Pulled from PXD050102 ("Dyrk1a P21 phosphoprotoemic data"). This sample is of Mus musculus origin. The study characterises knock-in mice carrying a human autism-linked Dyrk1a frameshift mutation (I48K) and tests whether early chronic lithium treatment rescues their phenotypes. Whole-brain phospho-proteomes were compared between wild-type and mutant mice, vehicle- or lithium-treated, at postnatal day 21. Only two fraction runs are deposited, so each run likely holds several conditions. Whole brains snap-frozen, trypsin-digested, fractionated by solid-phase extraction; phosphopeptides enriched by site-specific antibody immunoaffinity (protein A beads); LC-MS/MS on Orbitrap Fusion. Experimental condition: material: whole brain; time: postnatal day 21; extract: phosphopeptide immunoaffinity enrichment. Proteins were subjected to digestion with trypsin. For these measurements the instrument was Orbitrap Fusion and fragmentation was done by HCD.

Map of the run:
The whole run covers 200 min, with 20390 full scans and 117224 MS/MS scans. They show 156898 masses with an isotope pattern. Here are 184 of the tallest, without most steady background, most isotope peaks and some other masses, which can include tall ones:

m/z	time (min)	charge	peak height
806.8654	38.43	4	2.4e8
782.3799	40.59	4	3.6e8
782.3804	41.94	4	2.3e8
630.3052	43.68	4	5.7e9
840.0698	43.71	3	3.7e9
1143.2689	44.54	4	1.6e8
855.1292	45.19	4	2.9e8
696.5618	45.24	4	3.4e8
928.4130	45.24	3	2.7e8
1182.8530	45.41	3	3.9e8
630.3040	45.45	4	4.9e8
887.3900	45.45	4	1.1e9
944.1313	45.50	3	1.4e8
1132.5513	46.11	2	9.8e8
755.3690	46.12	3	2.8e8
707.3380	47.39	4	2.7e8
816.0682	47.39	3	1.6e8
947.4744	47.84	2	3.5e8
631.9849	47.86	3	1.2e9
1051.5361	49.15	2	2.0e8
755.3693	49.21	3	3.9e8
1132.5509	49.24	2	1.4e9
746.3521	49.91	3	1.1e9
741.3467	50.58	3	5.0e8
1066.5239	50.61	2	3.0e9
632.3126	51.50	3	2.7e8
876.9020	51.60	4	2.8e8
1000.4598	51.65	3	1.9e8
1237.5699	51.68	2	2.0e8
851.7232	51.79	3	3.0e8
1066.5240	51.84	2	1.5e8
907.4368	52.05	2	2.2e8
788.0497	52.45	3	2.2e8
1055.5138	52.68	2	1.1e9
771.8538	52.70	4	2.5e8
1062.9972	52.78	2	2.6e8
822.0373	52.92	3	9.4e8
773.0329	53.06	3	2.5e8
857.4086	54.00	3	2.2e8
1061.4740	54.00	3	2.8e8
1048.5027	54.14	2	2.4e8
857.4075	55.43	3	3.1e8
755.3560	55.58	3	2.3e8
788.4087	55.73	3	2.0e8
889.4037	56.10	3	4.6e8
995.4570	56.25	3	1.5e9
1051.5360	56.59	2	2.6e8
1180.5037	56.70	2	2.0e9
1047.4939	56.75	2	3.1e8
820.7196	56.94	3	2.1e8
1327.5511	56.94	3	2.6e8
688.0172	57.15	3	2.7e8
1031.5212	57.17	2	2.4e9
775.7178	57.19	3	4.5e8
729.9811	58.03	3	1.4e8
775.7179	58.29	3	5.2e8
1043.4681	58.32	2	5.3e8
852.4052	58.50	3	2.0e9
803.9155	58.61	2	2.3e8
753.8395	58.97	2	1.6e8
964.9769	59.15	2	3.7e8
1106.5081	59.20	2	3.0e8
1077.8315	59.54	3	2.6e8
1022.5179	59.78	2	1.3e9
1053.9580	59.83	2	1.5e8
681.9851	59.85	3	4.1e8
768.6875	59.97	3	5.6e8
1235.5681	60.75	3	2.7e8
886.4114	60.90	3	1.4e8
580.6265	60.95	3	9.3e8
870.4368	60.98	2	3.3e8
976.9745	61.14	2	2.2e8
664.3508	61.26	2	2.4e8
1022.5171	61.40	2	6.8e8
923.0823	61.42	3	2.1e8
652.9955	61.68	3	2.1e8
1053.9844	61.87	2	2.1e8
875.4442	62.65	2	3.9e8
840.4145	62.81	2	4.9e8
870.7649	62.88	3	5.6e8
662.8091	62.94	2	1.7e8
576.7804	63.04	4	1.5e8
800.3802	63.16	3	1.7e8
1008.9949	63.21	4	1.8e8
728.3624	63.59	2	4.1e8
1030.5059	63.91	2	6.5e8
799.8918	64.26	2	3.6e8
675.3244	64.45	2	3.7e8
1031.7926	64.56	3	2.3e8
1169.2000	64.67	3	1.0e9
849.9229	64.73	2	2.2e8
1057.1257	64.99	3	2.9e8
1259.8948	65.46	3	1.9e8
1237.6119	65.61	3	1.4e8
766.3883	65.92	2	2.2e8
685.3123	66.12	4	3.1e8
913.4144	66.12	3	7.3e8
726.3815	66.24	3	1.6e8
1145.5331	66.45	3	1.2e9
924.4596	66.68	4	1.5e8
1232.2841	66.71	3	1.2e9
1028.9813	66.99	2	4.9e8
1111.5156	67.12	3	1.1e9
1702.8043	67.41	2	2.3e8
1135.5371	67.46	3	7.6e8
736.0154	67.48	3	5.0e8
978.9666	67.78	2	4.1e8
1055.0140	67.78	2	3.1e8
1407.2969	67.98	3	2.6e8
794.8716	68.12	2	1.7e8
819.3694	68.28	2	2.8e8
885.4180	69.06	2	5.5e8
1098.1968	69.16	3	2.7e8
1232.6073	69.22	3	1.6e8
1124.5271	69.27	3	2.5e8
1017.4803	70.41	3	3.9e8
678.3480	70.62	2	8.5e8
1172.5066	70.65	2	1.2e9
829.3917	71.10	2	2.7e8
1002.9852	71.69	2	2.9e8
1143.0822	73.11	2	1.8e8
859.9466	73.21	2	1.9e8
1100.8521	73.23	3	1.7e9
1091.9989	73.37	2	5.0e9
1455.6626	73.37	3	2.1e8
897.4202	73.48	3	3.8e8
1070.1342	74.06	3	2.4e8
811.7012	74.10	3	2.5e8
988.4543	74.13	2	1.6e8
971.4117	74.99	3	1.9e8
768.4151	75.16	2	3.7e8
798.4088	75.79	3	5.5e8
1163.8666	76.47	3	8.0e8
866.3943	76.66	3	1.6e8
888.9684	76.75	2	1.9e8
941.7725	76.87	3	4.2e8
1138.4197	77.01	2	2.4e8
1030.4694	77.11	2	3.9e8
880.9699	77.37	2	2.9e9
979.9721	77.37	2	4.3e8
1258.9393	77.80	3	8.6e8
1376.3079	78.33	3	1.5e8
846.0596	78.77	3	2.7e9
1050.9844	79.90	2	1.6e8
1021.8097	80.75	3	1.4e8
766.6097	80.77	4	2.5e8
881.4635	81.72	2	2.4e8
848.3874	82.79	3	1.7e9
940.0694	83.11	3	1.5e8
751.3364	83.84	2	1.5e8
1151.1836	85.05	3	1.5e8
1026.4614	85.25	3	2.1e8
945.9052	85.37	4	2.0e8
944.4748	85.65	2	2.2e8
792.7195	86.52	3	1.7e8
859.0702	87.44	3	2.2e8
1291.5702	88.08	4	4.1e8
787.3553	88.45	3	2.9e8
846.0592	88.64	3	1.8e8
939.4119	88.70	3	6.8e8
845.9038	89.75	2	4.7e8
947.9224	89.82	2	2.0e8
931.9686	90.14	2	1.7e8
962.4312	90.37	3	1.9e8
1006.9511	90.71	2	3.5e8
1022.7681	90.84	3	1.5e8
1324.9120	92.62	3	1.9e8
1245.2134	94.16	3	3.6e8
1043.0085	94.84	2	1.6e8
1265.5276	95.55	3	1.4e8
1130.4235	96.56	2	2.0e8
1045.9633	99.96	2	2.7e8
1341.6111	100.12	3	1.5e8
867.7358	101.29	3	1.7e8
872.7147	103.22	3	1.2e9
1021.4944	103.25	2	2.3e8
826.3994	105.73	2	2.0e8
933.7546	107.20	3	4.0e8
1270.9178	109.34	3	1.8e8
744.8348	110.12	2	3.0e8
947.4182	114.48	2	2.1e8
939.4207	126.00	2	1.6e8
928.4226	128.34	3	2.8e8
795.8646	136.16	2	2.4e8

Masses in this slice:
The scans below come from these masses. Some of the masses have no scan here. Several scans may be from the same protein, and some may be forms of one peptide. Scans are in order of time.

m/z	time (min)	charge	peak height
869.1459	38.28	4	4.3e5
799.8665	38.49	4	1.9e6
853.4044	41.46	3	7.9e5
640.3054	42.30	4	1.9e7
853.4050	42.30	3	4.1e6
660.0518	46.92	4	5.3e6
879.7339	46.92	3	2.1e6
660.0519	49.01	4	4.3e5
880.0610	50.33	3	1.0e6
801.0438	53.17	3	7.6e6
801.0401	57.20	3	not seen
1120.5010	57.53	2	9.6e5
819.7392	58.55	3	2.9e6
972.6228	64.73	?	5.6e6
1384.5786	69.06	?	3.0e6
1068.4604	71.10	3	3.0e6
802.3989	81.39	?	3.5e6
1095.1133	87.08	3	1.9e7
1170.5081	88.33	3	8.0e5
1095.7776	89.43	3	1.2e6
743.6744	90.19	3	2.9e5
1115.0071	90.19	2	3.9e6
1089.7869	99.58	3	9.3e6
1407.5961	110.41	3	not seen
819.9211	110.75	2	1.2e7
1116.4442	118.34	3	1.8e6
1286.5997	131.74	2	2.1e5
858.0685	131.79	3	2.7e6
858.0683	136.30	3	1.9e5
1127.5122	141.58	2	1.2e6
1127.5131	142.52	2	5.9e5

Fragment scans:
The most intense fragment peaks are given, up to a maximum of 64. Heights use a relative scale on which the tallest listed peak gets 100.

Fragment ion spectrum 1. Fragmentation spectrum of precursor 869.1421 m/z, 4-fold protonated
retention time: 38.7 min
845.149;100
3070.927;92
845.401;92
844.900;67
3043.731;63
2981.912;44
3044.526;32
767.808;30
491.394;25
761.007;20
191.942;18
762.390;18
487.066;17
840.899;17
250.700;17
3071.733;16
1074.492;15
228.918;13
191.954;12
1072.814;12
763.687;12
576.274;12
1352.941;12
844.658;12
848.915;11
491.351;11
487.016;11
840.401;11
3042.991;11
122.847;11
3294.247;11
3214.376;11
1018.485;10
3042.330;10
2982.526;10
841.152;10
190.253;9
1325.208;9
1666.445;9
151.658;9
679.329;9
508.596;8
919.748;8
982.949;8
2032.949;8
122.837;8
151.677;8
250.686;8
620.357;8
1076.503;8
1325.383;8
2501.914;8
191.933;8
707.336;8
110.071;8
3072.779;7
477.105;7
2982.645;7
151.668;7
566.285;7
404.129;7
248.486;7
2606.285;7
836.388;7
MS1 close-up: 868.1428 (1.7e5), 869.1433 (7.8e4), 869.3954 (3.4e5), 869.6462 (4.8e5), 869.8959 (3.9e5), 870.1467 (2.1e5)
Peaks accounted for: 110.071 (imm(H)); 508.596 (y_11+++); 576.274 (y_6); 620.357 (b_3); 679.329 (y_17+++); 762.390 (y_11++); 840.899 (b_14-H3PO4++); 844.658 (prec-H3PO4++++); 1018.485 (y_17++)
Peptide call: [+304.2071]-SLDGVS[+79.9663]ENHDAGPDGDK[+304.2071]REDDAESGGR (confidence 55%); or [+304.2071]-S[+79.9663]LDGVSENHDAGPDGDK[+304.2071]REDDAESGGR (confidence 5%)

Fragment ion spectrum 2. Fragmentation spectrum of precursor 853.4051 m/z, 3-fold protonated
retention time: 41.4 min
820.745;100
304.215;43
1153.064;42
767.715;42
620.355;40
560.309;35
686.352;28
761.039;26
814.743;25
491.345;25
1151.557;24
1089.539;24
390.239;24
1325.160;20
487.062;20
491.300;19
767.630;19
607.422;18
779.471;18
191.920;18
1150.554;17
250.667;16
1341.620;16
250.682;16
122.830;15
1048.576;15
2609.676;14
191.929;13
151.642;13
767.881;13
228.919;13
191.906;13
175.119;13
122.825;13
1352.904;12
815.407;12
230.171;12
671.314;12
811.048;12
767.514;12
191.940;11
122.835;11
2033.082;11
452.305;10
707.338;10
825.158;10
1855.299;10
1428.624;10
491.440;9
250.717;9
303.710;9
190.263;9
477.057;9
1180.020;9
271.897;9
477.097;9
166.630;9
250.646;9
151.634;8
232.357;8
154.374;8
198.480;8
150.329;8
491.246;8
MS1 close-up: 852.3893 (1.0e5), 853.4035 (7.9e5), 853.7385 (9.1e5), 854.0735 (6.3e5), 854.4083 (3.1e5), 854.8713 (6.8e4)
Peaks accounted for: 175.119 (y_1); 304.215 (y_2++); 390.239 (y_4++); 560.309 (y_8++); 607.422 (y_2); 620.355 (b_3); 671.314 (b_10-H3PO4++); 686.352 (y_10++); 779.471 (y_4); 820.745 (prec-H3PO4+++); 1048.576 (y_7); 1089.539 (b_8-H3PO4); 1341.620 (b_10-H3PO4)
Peptide call: [+304.2071]-SLDGVS[+79.9663]EN[+0.9840]HDAGPDGDK[+304.2071]R (confidence 70%)

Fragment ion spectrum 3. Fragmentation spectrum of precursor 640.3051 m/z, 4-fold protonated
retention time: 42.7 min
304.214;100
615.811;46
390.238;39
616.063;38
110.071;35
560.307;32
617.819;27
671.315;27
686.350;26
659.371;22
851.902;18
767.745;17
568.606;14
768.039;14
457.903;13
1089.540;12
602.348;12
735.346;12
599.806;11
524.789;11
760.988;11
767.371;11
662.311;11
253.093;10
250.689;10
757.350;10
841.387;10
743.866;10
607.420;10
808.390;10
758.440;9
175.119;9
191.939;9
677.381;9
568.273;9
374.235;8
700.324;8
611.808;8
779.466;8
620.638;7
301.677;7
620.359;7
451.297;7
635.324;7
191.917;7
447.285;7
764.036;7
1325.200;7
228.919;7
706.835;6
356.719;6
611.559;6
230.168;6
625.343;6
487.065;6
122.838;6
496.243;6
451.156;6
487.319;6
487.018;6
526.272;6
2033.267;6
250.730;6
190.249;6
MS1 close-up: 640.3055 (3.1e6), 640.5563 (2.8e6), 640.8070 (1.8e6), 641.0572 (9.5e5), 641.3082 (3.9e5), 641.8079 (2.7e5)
Peaks accounted for: 110.071 (imm(H)); 175.119 (y_1); 253.093 (internal N[+0.9840]H); 304.214 (y_2++); 390.238 (y_4++); 457.903 (y_10+++); 487.319 (b_2-H2O); 496.243 (y_11+++); 524.789 (y_7++); 560.307 (y_8++); 602.348 (b_3-H2O); 607.420 (y_2); 615.811 (prec-H3PO4++++); 616.063 (prec-H3PO4++++ M+1); 617.819 (y_9++); 620.359 (b_3); 659.371 (b_4-H2O); 671.315 (b_10-H3PO4++); 677.381 (b_4); 686.350 (y_10++); 706.835 (b_11-H3PO4++); 735.346 (b_12-H3PO4++); 743.866 (y_11++); 758.440 (b_5-H2O); 779.466 (y_4); 808.390 (y_12++); 841.387 (b_14-H3PO4++); 1089.540 (b_8-H3PO4)
Peptide call: [+304.2071]-SLDGVS[+79.9663]EN[+0.9840]HDAGPDGDK[+304.2071]R (confidence 90%)

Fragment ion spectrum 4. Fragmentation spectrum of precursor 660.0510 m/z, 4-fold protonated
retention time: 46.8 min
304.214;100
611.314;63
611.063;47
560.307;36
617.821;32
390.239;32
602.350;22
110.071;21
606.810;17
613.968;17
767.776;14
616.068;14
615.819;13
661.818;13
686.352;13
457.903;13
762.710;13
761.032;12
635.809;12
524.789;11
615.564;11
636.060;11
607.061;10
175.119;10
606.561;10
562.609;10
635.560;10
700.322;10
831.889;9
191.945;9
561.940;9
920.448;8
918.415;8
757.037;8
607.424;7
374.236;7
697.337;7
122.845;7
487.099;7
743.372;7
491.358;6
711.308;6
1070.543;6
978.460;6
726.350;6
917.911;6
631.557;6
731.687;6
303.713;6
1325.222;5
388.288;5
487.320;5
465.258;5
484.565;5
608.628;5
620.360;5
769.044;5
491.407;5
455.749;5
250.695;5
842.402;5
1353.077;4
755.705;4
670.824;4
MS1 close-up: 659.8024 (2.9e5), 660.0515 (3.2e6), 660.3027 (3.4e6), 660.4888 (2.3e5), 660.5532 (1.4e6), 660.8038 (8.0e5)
Compared with scan 3, the neutral mass is about 78.98 Da heavier. Shared peaks include scan 3's y_2, y_2++, y_4++, y_7++, y_8++, y_9++, y_10++ and y_10+++.
Peaks accounted for: 110.071 (imm(H)); 175.119 (y_1); 304.214 (y_2++); 390.239 (y_4++); 457.903 (y_10+++); 487.320 (b_2-H3PO4); 524.789 (y_7++); 560.307 (y_8++); 602.350 (b_3-H3PO4); 607.424 (y_2); 617.821 (y_9++); 635.560 (prec-H3PO4++++); 635.809 (prec-H3PO4++++ M+1); 636.060 (prec-H3PO4++++ M+2); 686.352 (y_10++); 700.322 (b_3); 743.372 (y_11++); 842.402 (y_13-H3PO4++); 920.448 (y_15-H3PO4++)
Peptide call: [+304.2071]-S[+79.9663]LDGVS[+79.9663]ENHDAGPDGDK[+304.2071]R (confidence 99%)

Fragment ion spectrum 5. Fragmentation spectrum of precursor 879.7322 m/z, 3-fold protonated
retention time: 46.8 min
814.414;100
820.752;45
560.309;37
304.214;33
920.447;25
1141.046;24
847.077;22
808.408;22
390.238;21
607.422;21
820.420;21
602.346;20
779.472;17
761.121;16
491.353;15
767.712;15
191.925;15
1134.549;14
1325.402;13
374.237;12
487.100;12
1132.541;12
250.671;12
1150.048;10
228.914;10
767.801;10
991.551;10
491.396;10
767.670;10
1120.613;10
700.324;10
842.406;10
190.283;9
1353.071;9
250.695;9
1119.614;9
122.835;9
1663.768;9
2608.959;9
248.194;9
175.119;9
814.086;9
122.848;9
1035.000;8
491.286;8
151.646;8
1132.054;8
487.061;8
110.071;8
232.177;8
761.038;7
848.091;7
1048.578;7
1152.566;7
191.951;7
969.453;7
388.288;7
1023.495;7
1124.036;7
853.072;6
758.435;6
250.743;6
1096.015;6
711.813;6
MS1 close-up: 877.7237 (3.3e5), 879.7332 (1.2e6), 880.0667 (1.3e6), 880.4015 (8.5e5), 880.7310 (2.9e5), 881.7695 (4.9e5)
The same neutral mass as scan 4, at another charge and at about the same time. The peaks in common include scan 4's b_3, y_1, y_2, y_2++, y_4++ and y_8++.
Peaks accounted for: 110.071 (imm(H)); 175.119 (y_1); 304.214 (y_2++); 390.238 (y_4++); 560.309 (y_8++); 602.346 (b_3-H3PO4); 607.422 (y_2); 700.324 (b_3); 758.435 (b_5-H3PO4); 779.472 (y_4); 842.406 (y_13-H3PO4++); 847.077 (prec-H3PO4+++); 920.447 (y_15-H3PO4++); 991.551 (y_6); 1048.578 (y_7); 1119.614 (y_8); 1120.613 (y_8 M+1)
Peptide call: [+304.2071]-S[+79.9663]LDGVS[+79.9663]ENHDAGPDGDK[+304.2071]R (confidence 90%)

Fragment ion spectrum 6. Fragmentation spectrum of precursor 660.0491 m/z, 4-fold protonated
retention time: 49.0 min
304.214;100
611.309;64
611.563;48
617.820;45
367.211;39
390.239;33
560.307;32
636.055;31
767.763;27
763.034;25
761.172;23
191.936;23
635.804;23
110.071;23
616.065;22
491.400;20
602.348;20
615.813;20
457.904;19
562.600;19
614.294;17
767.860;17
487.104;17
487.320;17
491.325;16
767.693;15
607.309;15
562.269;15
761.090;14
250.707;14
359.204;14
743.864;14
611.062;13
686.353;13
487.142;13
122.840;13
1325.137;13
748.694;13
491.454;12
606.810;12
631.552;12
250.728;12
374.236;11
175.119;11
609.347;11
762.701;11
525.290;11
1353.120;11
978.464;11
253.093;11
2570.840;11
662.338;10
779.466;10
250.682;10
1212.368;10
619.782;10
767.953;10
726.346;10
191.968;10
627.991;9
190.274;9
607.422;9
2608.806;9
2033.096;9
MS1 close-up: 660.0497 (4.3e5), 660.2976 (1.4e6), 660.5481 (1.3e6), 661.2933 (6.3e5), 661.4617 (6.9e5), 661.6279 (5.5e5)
The same neutral mass as scan 5, in a different charge state, but 2 min later. Recurring here: that scan's y_1, y_2, y_2++, y_4, y_4++ and y_8++.
Peaks accounted for: 110.071 (imm(H)); 175.119 (y_1); 304.214 (y_2++); 390.239 (y_4++); 457.904 (y_10+++); 487.320 (b_2-H3PO4); 560.307 (y_8++); 602.348 (b_3-H3PO4); 607.422 (y_2); 617.820 (y_9++); 686.353 (y_10++); 779.466 (y_4)
Peptide call: [+304.2071]-S[+79.9663]LDGVS[+79.9663]ENHDAGPDGDK[+304.2071]R (confidence 90%)

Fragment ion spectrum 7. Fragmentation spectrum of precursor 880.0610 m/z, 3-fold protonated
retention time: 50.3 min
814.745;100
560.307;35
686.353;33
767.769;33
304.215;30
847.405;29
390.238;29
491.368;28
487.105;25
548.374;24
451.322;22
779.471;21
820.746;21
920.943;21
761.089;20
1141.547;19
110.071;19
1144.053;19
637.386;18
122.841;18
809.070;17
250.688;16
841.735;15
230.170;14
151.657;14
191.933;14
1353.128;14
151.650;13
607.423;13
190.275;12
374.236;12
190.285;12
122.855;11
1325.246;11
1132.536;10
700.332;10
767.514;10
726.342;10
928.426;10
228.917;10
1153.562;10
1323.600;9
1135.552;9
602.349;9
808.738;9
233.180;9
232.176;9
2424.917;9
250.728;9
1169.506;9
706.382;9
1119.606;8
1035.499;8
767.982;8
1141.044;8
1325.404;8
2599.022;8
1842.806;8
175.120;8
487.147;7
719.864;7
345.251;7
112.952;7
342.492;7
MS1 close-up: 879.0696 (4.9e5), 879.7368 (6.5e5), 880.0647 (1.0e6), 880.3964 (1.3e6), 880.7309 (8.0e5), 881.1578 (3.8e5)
Relative to scan 3, the neutral mass is about 79.97 Da heavier. The peaks in common include scan 3's y_1, y_2, y_2++, y_4, y_4++, y_8++ and y_10++. Shifted by that mass: that scan's b_3 to 700.332.
Peaks accounted for: 110.071 (imm(H)); 175.120 (y_1); 304.215 (y_2++); 390.238 (y_4++); 560.307 (y_8++); 602.349 (b_3-H3PO4); 607.423 (y_2); 686.353 (y_10++); 700.332 (b_3); 779.471 (y_4); 847.405 (prec-H3PO4+++); 920.943 (y_15-H3PO4++); 1119.606 (y_8); 1169.506 (b_8-H3PO4)
Peptide call: [+304.2071]-S[+79.9663]LDGVS[+79.9663]EN[+0.9840]HDAGPDGDK[+304.2071]R (confidence 65%)

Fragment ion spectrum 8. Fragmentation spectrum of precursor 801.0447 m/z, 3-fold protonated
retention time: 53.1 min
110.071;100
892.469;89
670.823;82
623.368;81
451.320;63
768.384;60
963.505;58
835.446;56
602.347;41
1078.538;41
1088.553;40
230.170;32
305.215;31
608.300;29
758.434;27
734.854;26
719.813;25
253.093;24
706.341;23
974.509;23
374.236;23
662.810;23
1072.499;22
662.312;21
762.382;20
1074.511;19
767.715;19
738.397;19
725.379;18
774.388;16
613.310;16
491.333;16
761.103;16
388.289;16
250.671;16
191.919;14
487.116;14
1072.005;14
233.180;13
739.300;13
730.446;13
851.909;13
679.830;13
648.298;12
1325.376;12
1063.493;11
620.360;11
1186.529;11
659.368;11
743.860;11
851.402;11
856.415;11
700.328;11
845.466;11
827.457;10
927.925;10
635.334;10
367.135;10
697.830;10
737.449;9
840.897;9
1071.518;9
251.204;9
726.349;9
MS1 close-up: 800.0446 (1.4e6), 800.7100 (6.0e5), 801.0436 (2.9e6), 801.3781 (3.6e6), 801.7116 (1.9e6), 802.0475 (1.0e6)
Peaks accounted for: 110.071 (imm(H)); 253.093 (internal HD); 305.215 (intact tag); 367.135 (internal NHD); 451.320 (y_1); 602.347 (b_3-H3PO4); 608.300 (y_9++); 613.310 (b_9-H3PO4++); 623.368 (y_3); 659.368 (b_4-H3PO4); 670.823 (b_10-H3PO4++); 700.328 (b_3); 706.341 (b_11-H3PO4++); 719.813 (b_10++); 734.854 (b_12-H3PO4++); 738.397 (y_4); 758.434 (b_5-H3PO4); 768.384 (prec-H3PO4+++); 835.446 (y_5); 840.897 (b_14-H3PO4++); 845.466 (b_6-H3PO4); 851.402 (y_14++); 851.909 (y_14++ M+1); 856.415 (b_5); 892.469 (y_6); 963.505 (y_7); 974.509 (b_7-H3PO4); 1072.499 (b_7); 1078.538 (y_8); 1088.553 (b_8-H3PO4); 1186.529 (b_8)
Peptide call: [+304.2071]-S[+79.9663]LDGVSENHDAGPDGDK[+304.2071] (confidence 99%)

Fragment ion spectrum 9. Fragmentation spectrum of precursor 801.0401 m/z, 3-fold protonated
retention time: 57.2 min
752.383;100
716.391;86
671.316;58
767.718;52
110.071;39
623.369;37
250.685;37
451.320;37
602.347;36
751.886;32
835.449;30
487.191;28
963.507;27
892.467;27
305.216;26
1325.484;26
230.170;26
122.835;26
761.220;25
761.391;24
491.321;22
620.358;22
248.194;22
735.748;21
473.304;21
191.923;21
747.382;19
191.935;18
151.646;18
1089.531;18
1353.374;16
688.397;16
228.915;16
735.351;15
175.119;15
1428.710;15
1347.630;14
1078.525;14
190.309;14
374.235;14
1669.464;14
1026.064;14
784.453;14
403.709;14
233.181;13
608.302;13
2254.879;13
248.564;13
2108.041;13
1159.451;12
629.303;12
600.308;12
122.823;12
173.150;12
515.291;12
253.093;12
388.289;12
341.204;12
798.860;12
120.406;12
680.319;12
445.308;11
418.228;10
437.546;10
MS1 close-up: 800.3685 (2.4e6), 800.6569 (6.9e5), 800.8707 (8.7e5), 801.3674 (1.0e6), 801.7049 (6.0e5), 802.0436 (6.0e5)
Same precursor as scan 8, but 4 min later. Shared peaks include scan 8's y_1, y_3, y_5, y_6, y_7, y_8 and y_9++.
Peaks accounted for: 110.071 (imm(H)); 305.216 (intact tag); 418.228 (y_5++); 451.320 (y_1); 602.347 (b_3-H3PO4); 608.302 (y_9++); 623.369 (y_3); 835.449 (y_5); 892.467 (y_6); 963.507 (y_7); 1078.525 (y_8)
Peptide call: [+304.2071]-S[+79.9663]LDGVSENHDAGPDGDK[+304.2071] (confidence 55%); or [+304.2071]-SLDGVS[+79.9663]ENHDAGPDGDK[+304.2071] (confidence 40%)

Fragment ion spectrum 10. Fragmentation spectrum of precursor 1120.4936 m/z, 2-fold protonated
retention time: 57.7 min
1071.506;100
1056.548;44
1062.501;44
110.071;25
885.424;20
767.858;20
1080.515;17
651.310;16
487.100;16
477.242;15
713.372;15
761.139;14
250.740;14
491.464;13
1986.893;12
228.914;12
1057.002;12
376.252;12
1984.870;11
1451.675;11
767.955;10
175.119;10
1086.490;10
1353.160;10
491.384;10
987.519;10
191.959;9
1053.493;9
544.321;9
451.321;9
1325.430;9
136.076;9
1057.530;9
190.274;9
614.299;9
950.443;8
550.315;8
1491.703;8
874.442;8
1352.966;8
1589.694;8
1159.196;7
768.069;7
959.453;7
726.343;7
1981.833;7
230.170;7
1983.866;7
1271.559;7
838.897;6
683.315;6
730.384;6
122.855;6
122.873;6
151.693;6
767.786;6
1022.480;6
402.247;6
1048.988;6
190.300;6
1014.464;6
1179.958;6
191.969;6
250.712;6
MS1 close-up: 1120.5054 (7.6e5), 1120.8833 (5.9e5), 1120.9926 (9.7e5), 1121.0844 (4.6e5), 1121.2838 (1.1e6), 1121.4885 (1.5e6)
Peaks accounted for: 175.119 (y_1); 376.252 (b_1); 402.247 (y_4); 544.321 (y_6); 651.310 (b_3); 730.384 (y_8); 874.442 (y_10); 987.519 (y_11); 1056.548 (y_12-H2O); 1057.530 (y_12-NH3); 1071.506 (prec-H3PO4++); 1491.703 (y_17-H3PO4); 1589.694 (y_17)
Peptide call: [+304.2071]-AC[+57.0215]DS[+79.9663]SSSSSLGSGEAAGLGR (confidence 25%); or [+304.2071]-AC[+57.0215]DSSS[+79.9663]SSSLGSGEAAGLGR (confidence 20%); or [+304.2071]-AC[+57.0215]DSS[+79.9663]SSSSLGSGEAAGLGR (confidence 15%); or [+304.2071]-AC[+57.0215]DSSSS[+79.9663]SSLGSGEAAGLGR (confidence 10%)

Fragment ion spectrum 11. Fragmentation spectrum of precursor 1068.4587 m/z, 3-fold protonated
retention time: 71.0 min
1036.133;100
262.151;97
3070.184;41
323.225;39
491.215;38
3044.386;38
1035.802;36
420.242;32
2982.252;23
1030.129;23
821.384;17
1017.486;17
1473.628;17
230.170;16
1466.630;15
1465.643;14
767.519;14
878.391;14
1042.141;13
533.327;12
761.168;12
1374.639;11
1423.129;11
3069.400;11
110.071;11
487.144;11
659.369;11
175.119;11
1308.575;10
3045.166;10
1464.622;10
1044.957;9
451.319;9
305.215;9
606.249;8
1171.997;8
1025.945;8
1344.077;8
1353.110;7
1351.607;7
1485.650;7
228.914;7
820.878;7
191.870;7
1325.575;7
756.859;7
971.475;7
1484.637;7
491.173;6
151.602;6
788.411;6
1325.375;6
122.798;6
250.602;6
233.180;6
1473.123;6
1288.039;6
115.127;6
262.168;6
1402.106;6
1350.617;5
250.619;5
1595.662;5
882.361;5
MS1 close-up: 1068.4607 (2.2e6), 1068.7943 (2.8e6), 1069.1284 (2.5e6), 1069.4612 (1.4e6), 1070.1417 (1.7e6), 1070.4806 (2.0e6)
Peaks accounted for: 175.119 (y_1); 305.215 (intact tag); 420.242 (b_1); 1035.802 (prec-H3PO4+++); 1036.133 (prec-H3PO4+++ M+1); 1308.575 (b_19++); 1466.630 (b_22++)
Peptide call: [+304.2071]-DNY[+79.9663]DTIYTGC[+57.0215]DM[+15.9949]DRLTPSPNDSPR (confidence 35%); or [+304.2071]-DNYDTIY[+79.9663]TGC[+57.0215]DM[+15.9949]DRLTPSPNDSPR (confidence 10%); or [+304.2071]-DNYDTIYTGC[+57.0215]DM[+15.9949]DRLTPSPNDS[+79.9663]PR (confidence 5%)

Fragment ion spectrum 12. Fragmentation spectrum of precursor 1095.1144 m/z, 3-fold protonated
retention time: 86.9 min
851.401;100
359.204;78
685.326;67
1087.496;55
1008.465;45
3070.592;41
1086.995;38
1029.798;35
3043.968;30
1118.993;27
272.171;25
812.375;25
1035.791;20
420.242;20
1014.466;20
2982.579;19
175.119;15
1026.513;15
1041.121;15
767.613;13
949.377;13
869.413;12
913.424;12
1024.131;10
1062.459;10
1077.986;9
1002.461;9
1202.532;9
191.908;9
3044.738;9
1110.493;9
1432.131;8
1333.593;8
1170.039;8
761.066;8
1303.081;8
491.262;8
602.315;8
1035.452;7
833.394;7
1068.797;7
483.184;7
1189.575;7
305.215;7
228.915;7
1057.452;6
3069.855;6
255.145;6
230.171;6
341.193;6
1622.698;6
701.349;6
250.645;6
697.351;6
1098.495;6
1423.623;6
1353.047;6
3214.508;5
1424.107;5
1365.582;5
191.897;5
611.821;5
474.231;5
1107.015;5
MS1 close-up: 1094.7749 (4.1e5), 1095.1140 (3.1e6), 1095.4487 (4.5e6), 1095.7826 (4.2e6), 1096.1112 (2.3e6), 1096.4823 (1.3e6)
Peaks accounted for: 175.119 (y_1); 255.145 (y_2-NH3); 272.171 (y_2); 305.215 (intact tag); 341.193 (y_3-H2O); 359.204 (y_3); 420.242 (b_1); 474.231 (y_4); 685.326 (y_6); 697.351 (b_3); 812.375 (b_4); 851.401 (y_8-H3PO4); 913.424 (b_5); 949.377 (y_8); 1026.513 (b_6); 1062.459 (prec-H3PO4+++); 1118.993 (b_16-H3PO4++); 1189.575 (b_7); 1622.698 (b_11)
Peptide call: [+304.2071]-DNYDTIYTGC[+57.0215]DM[+15.9949]DRLT[+79.9663]PS[+79.9663]PNDSPR (confidence 98%)

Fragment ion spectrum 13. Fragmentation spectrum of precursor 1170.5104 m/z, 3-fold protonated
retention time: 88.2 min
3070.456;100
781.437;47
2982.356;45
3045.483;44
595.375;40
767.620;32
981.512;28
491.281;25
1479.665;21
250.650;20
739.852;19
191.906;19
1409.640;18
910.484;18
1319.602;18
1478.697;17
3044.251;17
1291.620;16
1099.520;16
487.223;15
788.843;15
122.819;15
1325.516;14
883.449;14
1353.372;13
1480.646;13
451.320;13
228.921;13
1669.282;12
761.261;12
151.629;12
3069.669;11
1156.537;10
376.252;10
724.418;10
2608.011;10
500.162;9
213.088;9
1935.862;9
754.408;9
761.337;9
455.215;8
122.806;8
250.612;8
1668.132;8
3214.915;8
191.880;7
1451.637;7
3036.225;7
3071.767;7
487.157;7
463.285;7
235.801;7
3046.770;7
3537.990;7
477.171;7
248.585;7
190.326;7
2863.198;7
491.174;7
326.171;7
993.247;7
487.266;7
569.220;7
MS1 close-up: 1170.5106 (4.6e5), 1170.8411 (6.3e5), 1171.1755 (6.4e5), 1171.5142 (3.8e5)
Peaks accounted for: 326.171 (internal PDL); 376.252 (b_1); 451.320 (y_1); 455.215 (internal PDLE); 463.285 (b_2); 595.375 (y_3); 724.418 (y_4); 739.852 (y_12-H3PO4++); 754.408 (b_4); 781.437 (y_5); 788.843 (y_12++); 883.449 (b_5); 910.484 (y_6); 981.512 (y_7); 1099.520 (b_7); 1156.537 (b_8); 1291.620 (a_9); 1319.602 (b_9); 1451.637 (a_10); 1478.697 (y_12-H3PO4); 1479.665 (b_10)
Peptide call: [+304.2071]-ASYQETDGYC[+57.0215]PDLEPS[+79.9663]DSEAEGEGSK[+304.2071] (confidence 50%); or [+304.2071]-ASYQETDGYC[+57.0215]PDLEPSDS[+79.9663]EAEGEGSK[+304.2071] (confidence 50%)

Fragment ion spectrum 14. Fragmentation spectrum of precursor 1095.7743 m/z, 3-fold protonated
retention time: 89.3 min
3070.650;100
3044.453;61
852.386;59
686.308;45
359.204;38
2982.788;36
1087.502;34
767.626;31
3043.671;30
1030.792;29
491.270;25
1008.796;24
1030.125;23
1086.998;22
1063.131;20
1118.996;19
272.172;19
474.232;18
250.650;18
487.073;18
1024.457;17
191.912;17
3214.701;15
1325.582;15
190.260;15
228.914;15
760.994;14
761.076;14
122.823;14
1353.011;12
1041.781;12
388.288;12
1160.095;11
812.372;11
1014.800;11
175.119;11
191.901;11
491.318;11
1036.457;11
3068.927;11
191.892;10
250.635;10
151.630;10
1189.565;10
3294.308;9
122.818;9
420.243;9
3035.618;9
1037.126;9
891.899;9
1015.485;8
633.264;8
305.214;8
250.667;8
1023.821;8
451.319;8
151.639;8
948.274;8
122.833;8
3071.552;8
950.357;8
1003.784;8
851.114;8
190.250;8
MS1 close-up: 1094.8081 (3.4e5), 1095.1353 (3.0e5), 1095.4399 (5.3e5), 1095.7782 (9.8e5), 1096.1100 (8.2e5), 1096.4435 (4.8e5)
Peaks accounted for: 175.119 (y_1); 272.172 (y_2); 305.214 (intact tag); 359.204 (y_3); 420.243 (b_1); 474.232 (y_4); 686.308 (y_6); 812.372 (b_4); 852.386 (y_8-H3PO4); 950.357 (y_8); 1118.996 (b_16-H3PO4++); 1189.565 (b_7)
Peptide call: [+304.2071]-DNYDTIYTGC[+57.0215]DM[+15.9949]DRLT[+79.9663]PS[+79.9663]PN[+0.9840]DSPR isolated at M+1 (confidence 85%)

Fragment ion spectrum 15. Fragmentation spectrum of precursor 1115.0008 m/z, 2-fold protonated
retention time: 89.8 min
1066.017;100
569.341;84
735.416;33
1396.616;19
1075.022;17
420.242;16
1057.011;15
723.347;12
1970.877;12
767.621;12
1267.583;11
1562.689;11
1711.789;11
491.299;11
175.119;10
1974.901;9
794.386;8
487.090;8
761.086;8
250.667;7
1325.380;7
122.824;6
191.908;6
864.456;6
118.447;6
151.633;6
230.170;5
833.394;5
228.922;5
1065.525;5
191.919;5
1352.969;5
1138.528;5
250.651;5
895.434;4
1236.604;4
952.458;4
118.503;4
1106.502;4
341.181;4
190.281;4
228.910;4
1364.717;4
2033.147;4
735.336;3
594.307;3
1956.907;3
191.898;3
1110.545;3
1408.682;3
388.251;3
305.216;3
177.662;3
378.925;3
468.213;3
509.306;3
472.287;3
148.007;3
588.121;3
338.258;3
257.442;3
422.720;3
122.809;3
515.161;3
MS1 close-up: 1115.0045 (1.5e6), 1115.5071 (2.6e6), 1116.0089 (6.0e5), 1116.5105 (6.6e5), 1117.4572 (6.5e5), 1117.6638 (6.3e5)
Peaks accounted for: 175.119 (y_1); 305.216 (intact tag); 420.242 (b_1); 472.287 (y_4); 569.341 (y_5); 594.307 (b_3); 723.347 (b_4); 735.416 (y_7-H3PO4); 794.386 (b_5); 833.394 (y_7); 864.456 (y_8-H3PO4); 895.434 (b_6); 952.458 (b_7); 1066.017 (prec-H3PO4++); 1106.502 (prec-NH3++); 1110.545 (a_8); 1138.528 (b_8); 1236.604 (y_11-H3PO4); 1267.583 (b_9); 1396.616 (b_10); 1408.682 (y_13-H3PO4); 1562.689 (b_12-H3PO4); 1711.789 (y_16-H3PO4); 1956.907 (b_16-H3PO4)
Peptide call: [+304.2071]-DSSEATGWEEPS[+79.9663]PPSIR (confidence 99%)

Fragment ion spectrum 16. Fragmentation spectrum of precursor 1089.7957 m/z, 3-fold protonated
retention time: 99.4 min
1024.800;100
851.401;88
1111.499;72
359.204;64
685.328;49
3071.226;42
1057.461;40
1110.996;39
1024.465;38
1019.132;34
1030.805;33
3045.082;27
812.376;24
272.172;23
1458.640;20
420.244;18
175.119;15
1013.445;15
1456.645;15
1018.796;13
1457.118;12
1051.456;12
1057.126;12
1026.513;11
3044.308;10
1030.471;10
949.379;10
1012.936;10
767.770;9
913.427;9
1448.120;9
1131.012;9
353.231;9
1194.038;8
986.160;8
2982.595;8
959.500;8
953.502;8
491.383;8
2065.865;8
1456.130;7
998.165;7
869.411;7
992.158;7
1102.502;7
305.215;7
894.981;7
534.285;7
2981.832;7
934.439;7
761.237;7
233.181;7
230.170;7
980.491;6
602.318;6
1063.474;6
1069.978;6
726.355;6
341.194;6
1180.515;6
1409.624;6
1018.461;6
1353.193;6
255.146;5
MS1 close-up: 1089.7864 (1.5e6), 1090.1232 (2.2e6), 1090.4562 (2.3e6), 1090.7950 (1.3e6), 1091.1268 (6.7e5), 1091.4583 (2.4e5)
Against scan 12, the neutral mass is about 15.96 Da lighter. Recurring here: scan 12's b_4, b_5, b_6, y_1, y_2, y_3, y_6 and y_8.
Peaks accounted for: 175.119 (y_1); 255.146 (y_2-NH3); 272.172 (y_2); 305.215 (intact tag); 341.194 (y_3-H2O); 359.204 (y_3); 420.244 (b_1); 534.285 (b_2); 685.328 (y_6); 812.376 (b_4); 851.401 (y_8-H3PO4); 913.427 (b_5); 949.379 (y_8); 1012.936 (b_14++); 1013.445 (b_14++ M+1); 1026.513 (b_6); 1057.126 (prec-H3PO4+++); 1057.461 (prec-H3PO4+++ M+1); 1110.996 (b_16-H3PO4++); 1111.499 (b_16-H3PO4++ M+1)
Peptide call: [+304.2071]-DNYDTIYTGC[+57.0215]DMDRLT[+79.9663]PS[+79.9663]PNDSPR (confidence 90%)

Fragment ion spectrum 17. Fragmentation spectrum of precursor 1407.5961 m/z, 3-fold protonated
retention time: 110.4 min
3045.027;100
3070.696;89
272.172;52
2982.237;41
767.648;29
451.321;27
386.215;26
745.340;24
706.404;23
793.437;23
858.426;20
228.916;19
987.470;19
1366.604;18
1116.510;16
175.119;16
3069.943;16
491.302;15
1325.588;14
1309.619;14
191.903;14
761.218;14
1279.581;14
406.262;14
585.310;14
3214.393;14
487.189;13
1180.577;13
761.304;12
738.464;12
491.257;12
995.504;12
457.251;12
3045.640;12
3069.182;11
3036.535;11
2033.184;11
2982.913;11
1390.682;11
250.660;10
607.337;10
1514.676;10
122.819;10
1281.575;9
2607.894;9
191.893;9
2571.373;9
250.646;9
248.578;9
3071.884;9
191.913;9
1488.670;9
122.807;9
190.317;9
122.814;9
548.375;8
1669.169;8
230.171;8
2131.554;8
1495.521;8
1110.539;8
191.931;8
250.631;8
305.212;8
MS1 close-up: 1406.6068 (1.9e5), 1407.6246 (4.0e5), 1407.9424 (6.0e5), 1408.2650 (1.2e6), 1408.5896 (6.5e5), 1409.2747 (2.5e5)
Peaks accounted for: 175.119 (y_1); 272.172 (y_2); 305.212 (intact tag); 386.215 (y_3); 406.262 (b_1); 457.251 (y_4); 585.310 (y_5); 607.337 (b_3); 706.404 (b_4); 745.340 (y_6); 793.437 (b_5); 858.426 (y_7); 987.470 (y_8); 995.504 (b_7); 1116.510 (y_9); 1180.577 (b_10); 1279.581 (y_10); 1309.619 (b_11); 1366.604 (y_11)
Peptide call: [+304.2071]-TSNVSSDGGAESS[+79.9663]ALVDDNGSEEDFSYEELC[+57.0215]QANPR (confidence 40%); or [+304.2071]-TSNVSSDGGAESSALVDDNGS[+79.9663]EEDFSYEELC[+57.0215]QANPR (confidence 30%); or [+304.2071]-TSNVSSDGGAES[+79.9663]SALVDDNGSEEDFSYEELC[+57.0215]QANPR (confidence 25%)

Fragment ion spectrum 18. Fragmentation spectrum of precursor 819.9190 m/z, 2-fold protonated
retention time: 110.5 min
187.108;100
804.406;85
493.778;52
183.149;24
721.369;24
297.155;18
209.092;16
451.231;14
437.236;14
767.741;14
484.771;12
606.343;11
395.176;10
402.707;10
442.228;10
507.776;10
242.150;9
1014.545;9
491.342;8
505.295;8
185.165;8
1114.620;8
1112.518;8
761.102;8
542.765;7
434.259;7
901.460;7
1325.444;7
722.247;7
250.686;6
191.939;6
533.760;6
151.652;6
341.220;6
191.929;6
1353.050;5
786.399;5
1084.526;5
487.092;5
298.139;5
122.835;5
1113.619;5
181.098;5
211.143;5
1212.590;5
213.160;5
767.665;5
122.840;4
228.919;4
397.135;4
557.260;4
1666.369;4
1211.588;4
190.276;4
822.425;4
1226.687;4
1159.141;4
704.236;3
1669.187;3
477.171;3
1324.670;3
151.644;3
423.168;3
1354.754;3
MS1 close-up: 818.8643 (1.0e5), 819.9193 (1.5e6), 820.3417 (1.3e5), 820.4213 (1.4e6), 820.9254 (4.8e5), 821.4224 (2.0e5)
Peaks accounted for: 183.149 (internal PI-CO); 185.165 (internal IV-CO); 187.108 (y_2); 211.143 (internal PI); 213.160 (internal IV); 242.150 (internal IQ); 297.155 (y_3-H2O); 298.139 (y_3-NH3); 341.220 (internal VIQ); 434.259 (b_1); 505.295 (b_2); 606.343 (b_3); 721.369 (b_4); 804.406 (b_5-H3PO4); 901.460 (b_6-H3PO4); 1014.545 (b_7-H3PO4); 1084.526 (a_7); 1112.518 (b_7); 1113.619 (b_8-H3PO4); 1211.588 (b_8); 1212.590 (b_8 M+1); 1226.687 (b_9-H3PO4); 1324.670 (b_9); 1354.754 (b_10-H3PO4)
Peptide call: [+304.2071]-EATDT[+79.9663]PIVIQPA (confidence 99%)

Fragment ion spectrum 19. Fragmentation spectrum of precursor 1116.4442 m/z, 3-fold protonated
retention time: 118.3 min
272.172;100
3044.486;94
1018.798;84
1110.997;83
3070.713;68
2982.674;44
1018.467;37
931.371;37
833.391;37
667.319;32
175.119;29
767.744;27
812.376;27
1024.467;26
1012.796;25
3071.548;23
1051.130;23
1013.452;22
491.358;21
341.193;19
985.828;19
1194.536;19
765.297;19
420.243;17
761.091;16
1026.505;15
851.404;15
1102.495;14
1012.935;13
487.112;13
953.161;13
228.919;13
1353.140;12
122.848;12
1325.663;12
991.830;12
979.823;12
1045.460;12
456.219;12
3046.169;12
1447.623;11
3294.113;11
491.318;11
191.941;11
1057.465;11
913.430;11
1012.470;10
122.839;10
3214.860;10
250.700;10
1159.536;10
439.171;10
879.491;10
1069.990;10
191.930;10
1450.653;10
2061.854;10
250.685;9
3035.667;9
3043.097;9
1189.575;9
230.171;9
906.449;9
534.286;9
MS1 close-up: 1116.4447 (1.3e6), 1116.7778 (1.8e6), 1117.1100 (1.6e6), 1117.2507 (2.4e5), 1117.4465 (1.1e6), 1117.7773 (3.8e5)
Against scan 16, this peptide measures about 79.95 Da heavier. Recurring here: scan 16's b_1, b_2, b_4, b_5, b_6, b_14++, y_1 and y_2.
Peaks accounted for: 175.119 (y_1); 272.172 (y_2); 341.193 (y_3-H3PO4); 420.243 (b_1); 439.171 (y_3); 456.219 (y_4-H3PO4); 534.286 (b_2); 667.319 (y_6-H3PO4); 765.297 (y_6); 812.376 (b_4); 913.430 (b_5); 931.371 (y_8-H3PO4); 991.830 (y_15-H2O++); 1012.935 (b_14++); 1026.505 (b_6); 1110.997 (b_16-H3PO4++); 1159.536 (b_17-H3PO4++); 1189.575 (b_7)
Peptide call: [+304.2071]-DNYDTIYTGC[+57.0215]DMDRLT[+79.9663]PS[+79.9663]PNDS[+79.9663]PR (confidence 95%)

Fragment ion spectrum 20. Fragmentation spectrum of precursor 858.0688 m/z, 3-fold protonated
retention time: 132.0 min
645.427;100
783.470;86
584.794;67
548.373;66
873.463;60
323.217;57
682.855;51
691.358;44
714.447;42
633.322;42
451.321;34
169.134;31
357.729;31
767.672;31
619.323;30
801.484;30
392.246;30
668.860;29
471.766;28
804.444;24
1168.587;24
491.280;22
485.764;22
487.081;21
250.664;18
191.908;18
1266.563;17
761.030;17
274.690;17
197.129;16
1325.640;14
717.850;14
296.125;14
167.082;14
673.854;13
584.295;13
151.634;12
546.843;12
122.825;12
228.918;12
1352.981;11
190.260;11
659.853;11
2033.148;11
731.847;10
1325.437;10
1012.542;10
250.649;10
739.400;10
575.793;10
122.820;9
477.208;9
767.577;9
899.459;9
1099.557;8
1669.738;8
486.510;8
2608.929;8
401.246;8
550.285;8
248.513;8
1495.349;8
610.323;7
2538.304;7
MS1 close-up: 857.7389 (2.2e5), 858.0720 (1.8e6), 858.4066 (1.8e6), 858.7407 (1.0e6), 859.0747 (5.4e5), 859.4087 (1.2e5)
Peaks accounted for: 169.134 (internal PV-CO); 197.129 (internal PV); 274.690 (y_2++); 323.217 (y_3++); 357.729 (y_4-H3PO4++); 392.246 (b_1); 401.246 (y_5-H3PO4++); 451.321 (y_1); 477.208 (internal S[+79.9663]PVL); 548.373 (y_2); 645.427 (y_3); 691.358 (b_4); 714.447 (y_4-H3PO4); 801.484 (y_5-H3PO4); 804.444 (b_5); 873.463 (b_6-H3PO4); 899.459 (y_5); 1012.542 (y_6); 1099.557 (b_8-H3PO4); 1266.563 (b_9-H3PO4)
Peptide call: [+304.2071]-SPSDLS[+79.9663]PES[+79.9663]PVLSS[+79.9663]PPK[+304.2071] (confidence 99%)

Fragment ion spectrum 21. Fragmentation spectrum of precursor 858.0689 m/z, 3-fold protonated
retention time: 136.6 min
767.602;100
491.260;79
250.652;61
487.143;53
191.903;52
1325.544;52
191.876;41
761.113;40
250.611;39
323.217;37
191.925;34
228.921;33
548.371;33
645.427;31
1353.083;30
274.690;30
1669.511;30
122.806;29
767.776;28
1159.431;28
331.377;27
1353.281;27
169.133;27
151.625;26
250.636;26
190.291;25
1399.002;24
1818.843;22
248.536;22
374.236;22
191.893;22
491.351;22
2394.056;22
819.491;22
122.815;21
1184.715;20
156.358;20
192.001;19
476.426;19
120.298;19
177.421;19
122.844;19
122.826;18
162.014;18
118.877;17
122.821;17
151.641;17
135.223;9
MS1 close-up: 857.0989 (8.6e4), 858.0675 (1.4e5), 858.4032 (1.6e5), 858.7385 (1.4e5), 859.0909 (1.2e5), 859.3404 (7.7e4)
Peaks accounted for: -
Peptide call: none found

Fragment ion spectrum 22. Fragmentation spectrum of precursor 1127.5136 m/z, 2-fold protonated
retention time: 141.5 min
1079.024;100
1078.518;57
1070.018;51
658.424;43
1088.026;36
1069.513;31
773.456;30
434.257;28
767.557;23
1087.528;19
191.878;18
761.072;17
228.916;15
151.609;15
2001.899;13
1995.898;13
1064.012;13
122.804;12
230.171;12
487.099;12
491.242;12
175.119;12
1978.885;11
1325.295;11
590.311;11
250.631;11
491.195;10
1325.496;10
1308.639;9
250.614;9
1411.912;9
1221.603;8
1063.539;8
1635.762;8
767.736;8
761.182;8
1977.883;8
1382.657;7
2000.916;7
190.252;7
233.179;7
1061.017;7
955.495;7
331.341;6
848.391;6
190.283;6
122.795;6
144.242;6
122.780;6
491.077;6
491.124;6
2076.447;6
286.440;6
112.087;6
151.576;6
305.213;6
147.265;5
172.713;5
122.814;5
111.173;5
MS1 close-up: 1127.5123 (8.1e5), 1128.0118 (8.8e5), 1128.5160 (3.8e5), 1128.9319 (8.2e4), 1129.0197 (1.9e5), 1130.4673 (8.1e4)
Peaks accounted for: 112.087 (imm(R-NH3)); 175.119 (y_1); 305.213 (intact tag); 434.257 (b_1); 590.311 (b_3-H3PO4); 658.424 (y_6); 773.456 (y_7); 848.391 (b_5-H3PO4); 1078.518 (prec-H3PO4++); 1079.024 (prec-H3PO4++ M+1); 1221.603 (y_11); 1308.639 (y_12); 1635.762 (y_15-H3PO4)
Peptide call: [+304.2071]-ESS[+79.9663]EESGEFDDLVSALR (confidence 75%); or [+304.2071]-ES[+79.9663]SEESGEFDDLVSALR (confidence 25%)

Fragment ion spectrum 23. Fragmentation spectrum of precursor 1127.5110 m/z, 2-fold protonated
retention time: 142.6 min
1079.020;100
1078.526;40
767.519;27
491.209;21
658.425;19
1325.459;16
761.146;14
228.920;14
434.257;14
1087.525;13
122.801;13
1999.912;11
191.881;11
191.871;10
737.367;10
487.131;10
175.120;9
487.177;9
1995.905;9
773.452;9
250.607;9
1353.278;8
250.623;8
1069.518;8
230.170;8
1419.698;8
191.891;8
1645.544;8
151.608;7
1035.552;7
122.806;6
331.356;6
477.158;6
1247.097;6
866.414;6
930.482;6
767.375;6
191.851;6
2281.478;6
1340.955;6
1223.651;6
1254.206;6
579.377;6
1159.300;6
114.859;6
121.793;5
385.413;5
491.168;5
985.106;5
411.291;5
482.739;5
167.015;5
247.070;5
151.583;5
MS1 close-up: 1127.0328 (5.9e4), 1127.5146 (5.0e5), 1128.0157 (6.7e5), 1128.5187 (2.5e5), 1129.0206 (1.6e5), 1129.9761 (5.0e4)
Peaks accounted for: 175.120 (y_1); 434.257 (b_1); 658.425 (y_6); 737.367 (b_4); 773.452 (y_7); 866.414 (b_5); 1035.552 (y_9); 1078.526 (prec-H3PO4++); 1079.020 (prec-H3PO4++ M+1); 1419.698 (y_13-H3PO4)
Peptide call: [+304.2071]-ESSEES[+79.9663]GEFDDLVSALR (confidence 90%)

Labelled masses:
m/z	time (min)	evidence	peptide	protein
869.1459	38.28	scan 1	[+304.2071]-SLDGVS[+79.9663]ENHDAGPDGDK[+304.2071]REDDAESGGR (uncertain)	Epb41l1, if the peptide is right
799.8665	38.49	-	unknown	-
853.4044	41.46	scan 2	[+304.2071]-SLDGVS[+79.9663]EN[+0.9840]HDAGPDGDK[+304.2071]R (uncertain)	Epb41l1, if the peptide is right
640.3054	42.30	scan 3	[+304.2071]-SLDGVS[+79.9663]EN[+0.9840]HDAGPDGDK[+304.2071]R	Epb41l1
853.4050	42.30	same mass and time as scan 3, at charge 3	[+304.2071]-SLDGVS[+79.9663]EN[+0.9840]HDAGPDGDK[+304.2071]R	Epb41l1
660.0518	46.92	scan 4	[+304.2071]-S[+79.9663]LDGVS[+79.9663]ENHDAGPDGDK[+304.2071]R	Epb41l1
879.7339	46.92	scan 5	[+304.2071]-S[+79.9663]LDGVS[+79.9663]ENHDAGPDGDK[+304.2071]R	Epb41l1
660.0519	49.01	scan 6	[+304.2071]-S[+79.9663]LDGVS[+79.9663]ENHDAGPDGDK[+304.2071]R	Epb41l1
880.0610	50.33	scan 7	[+304.2071]-S[+79.9663]LDGVS[+79.9663]EN[+0.9840]HDAGPDGDK[+304.2071]R (uncertain)	Epb41l1, if the peptide is right
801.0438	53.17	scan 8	[+304.2071]-S[+79.9663]LDGVSENHDAGPDGDK[+304.2071]	Epb41l1
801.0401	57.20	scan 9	[+304.2071]-S[+79.9663]LDGVSENHDAGPDGDK[+304.2071] (site uncertain)	Epb41l1
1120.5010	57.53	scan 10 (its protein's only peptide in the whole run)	[+304.2071]-AC[+57.0215]DS[+79.9663]SSSSSLGSGEAAGLGR (only a guess)	Lrfn2, if the peptide is right (rests on one peptide)
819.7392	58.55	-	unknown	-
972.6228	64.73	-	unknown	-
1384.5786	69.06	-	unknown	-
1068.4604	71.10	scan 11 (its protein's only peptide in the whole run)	[+304.2071]-DNY[+79.9663]DTIYTGC[+57.0215]DM[+15.9949]DRLTPSPNDSPR (only a guess)	Tbr1, if the peptide is right (rests on one peptide)
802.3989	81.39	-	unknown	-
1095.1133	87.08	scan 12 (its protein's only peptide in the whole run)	[+304.2071]-DNYDTIYTGC[+57.0215]DM[+15.9949]DRLT[+79.9663]PS[+79.9663]PNDSPR	Tbr1 (rests on one peptide)
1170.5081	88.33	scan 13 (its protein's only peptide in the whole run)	[+304.2071]-ASYQETDGYC[+57.0215]PDLEPS[+79.9663]DSEAEGEGSK[+304.2071] (site uncertain)	Jade3 (rests on one peptide)
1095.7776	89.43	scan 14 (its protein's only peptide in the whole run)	[+304.2071]-DNYDTIYTGC[+57.0215]DM[+15.9949]DRLT[+79.9663]PS[+79.9663]PN[+0.9840]DSPR isolated at M+1	Tbr1 (rests on one peptide)
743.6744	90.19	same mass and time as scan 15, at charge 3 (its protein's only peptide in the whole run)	[+304.2071]-DSSEATGWEEPS[+79.9663]PPSIR	Tnrc6c (rests on one peptide)
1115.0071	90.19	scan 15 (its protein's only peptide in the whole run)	[+304.2071]-DSSEATGWEEPS[+79.9663]PPSIR	Tnrc6c (rests on one peptide)
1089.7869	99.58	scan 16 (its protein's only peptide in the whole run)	[+304.2071]-DNYDTIYTGC[+57.0215]DMDRLT[+79.9663]PS[+79.9663]PNDSPR	Tbr1 (rests on one peptide)
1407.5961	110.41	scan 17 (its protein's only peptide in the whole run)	[+304.2071]-TSNVSSDGGAESS[+79.9663]ALVDDNGSEEDFSYEELC[+57.0215]QANPR (site uncertain)	Spata13 (rests on one peptide)
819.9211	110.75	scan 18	[+304.2071]-EATDT[+79.9663]PIVIQPA	Dnajc5
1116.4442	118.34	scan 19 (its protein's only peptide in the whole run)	[+304.2071]-DNYDTIYTGC[+57.0215]DMDRLT[+79.9663]PS[+79.9663]PNDS[+79.9663]PR	Tbr1 (rests on one peptide)
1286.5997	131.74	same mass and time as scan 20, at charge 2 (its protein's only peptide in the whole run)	[+304.2071]-SPSDLS[+79.9663]PES[+79.9663]PVLSS[+79.9663]PPK[+304.2071]	Stmn3 (rests on one peptide)
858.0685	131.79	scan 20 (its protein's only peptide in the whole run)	[+304.2071]-SPSDLS[+79.9663]PES[+79.9663]PVLSS[+79.9663]PPK[+304.2071]	Stmn3 (rests on one peptide)
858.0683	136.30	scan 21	unknown	-
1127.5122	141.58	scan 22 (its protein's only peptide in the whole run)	[+304.2071]-ESS[+79.9663]EESGEFDDLVSALR (site uncertain)	Daam1 (rests on one peptide)
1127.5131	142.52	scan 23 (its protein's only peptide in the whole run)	[+304.2071]-ESSEES[+79.9663]GEFDDLVSALR	Daam1 (rests on one peptide)

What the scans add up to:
- Scans 3, 4, 5, 6, 8 and 9: 2 peptides of Erythrocyte membrane protein band 4.1 like 1 (Epb41l1, A0A2R8VHB6). These scans cover residues 125-142 of its 213 residues. Scans 1, 2 and 7 may belong here too.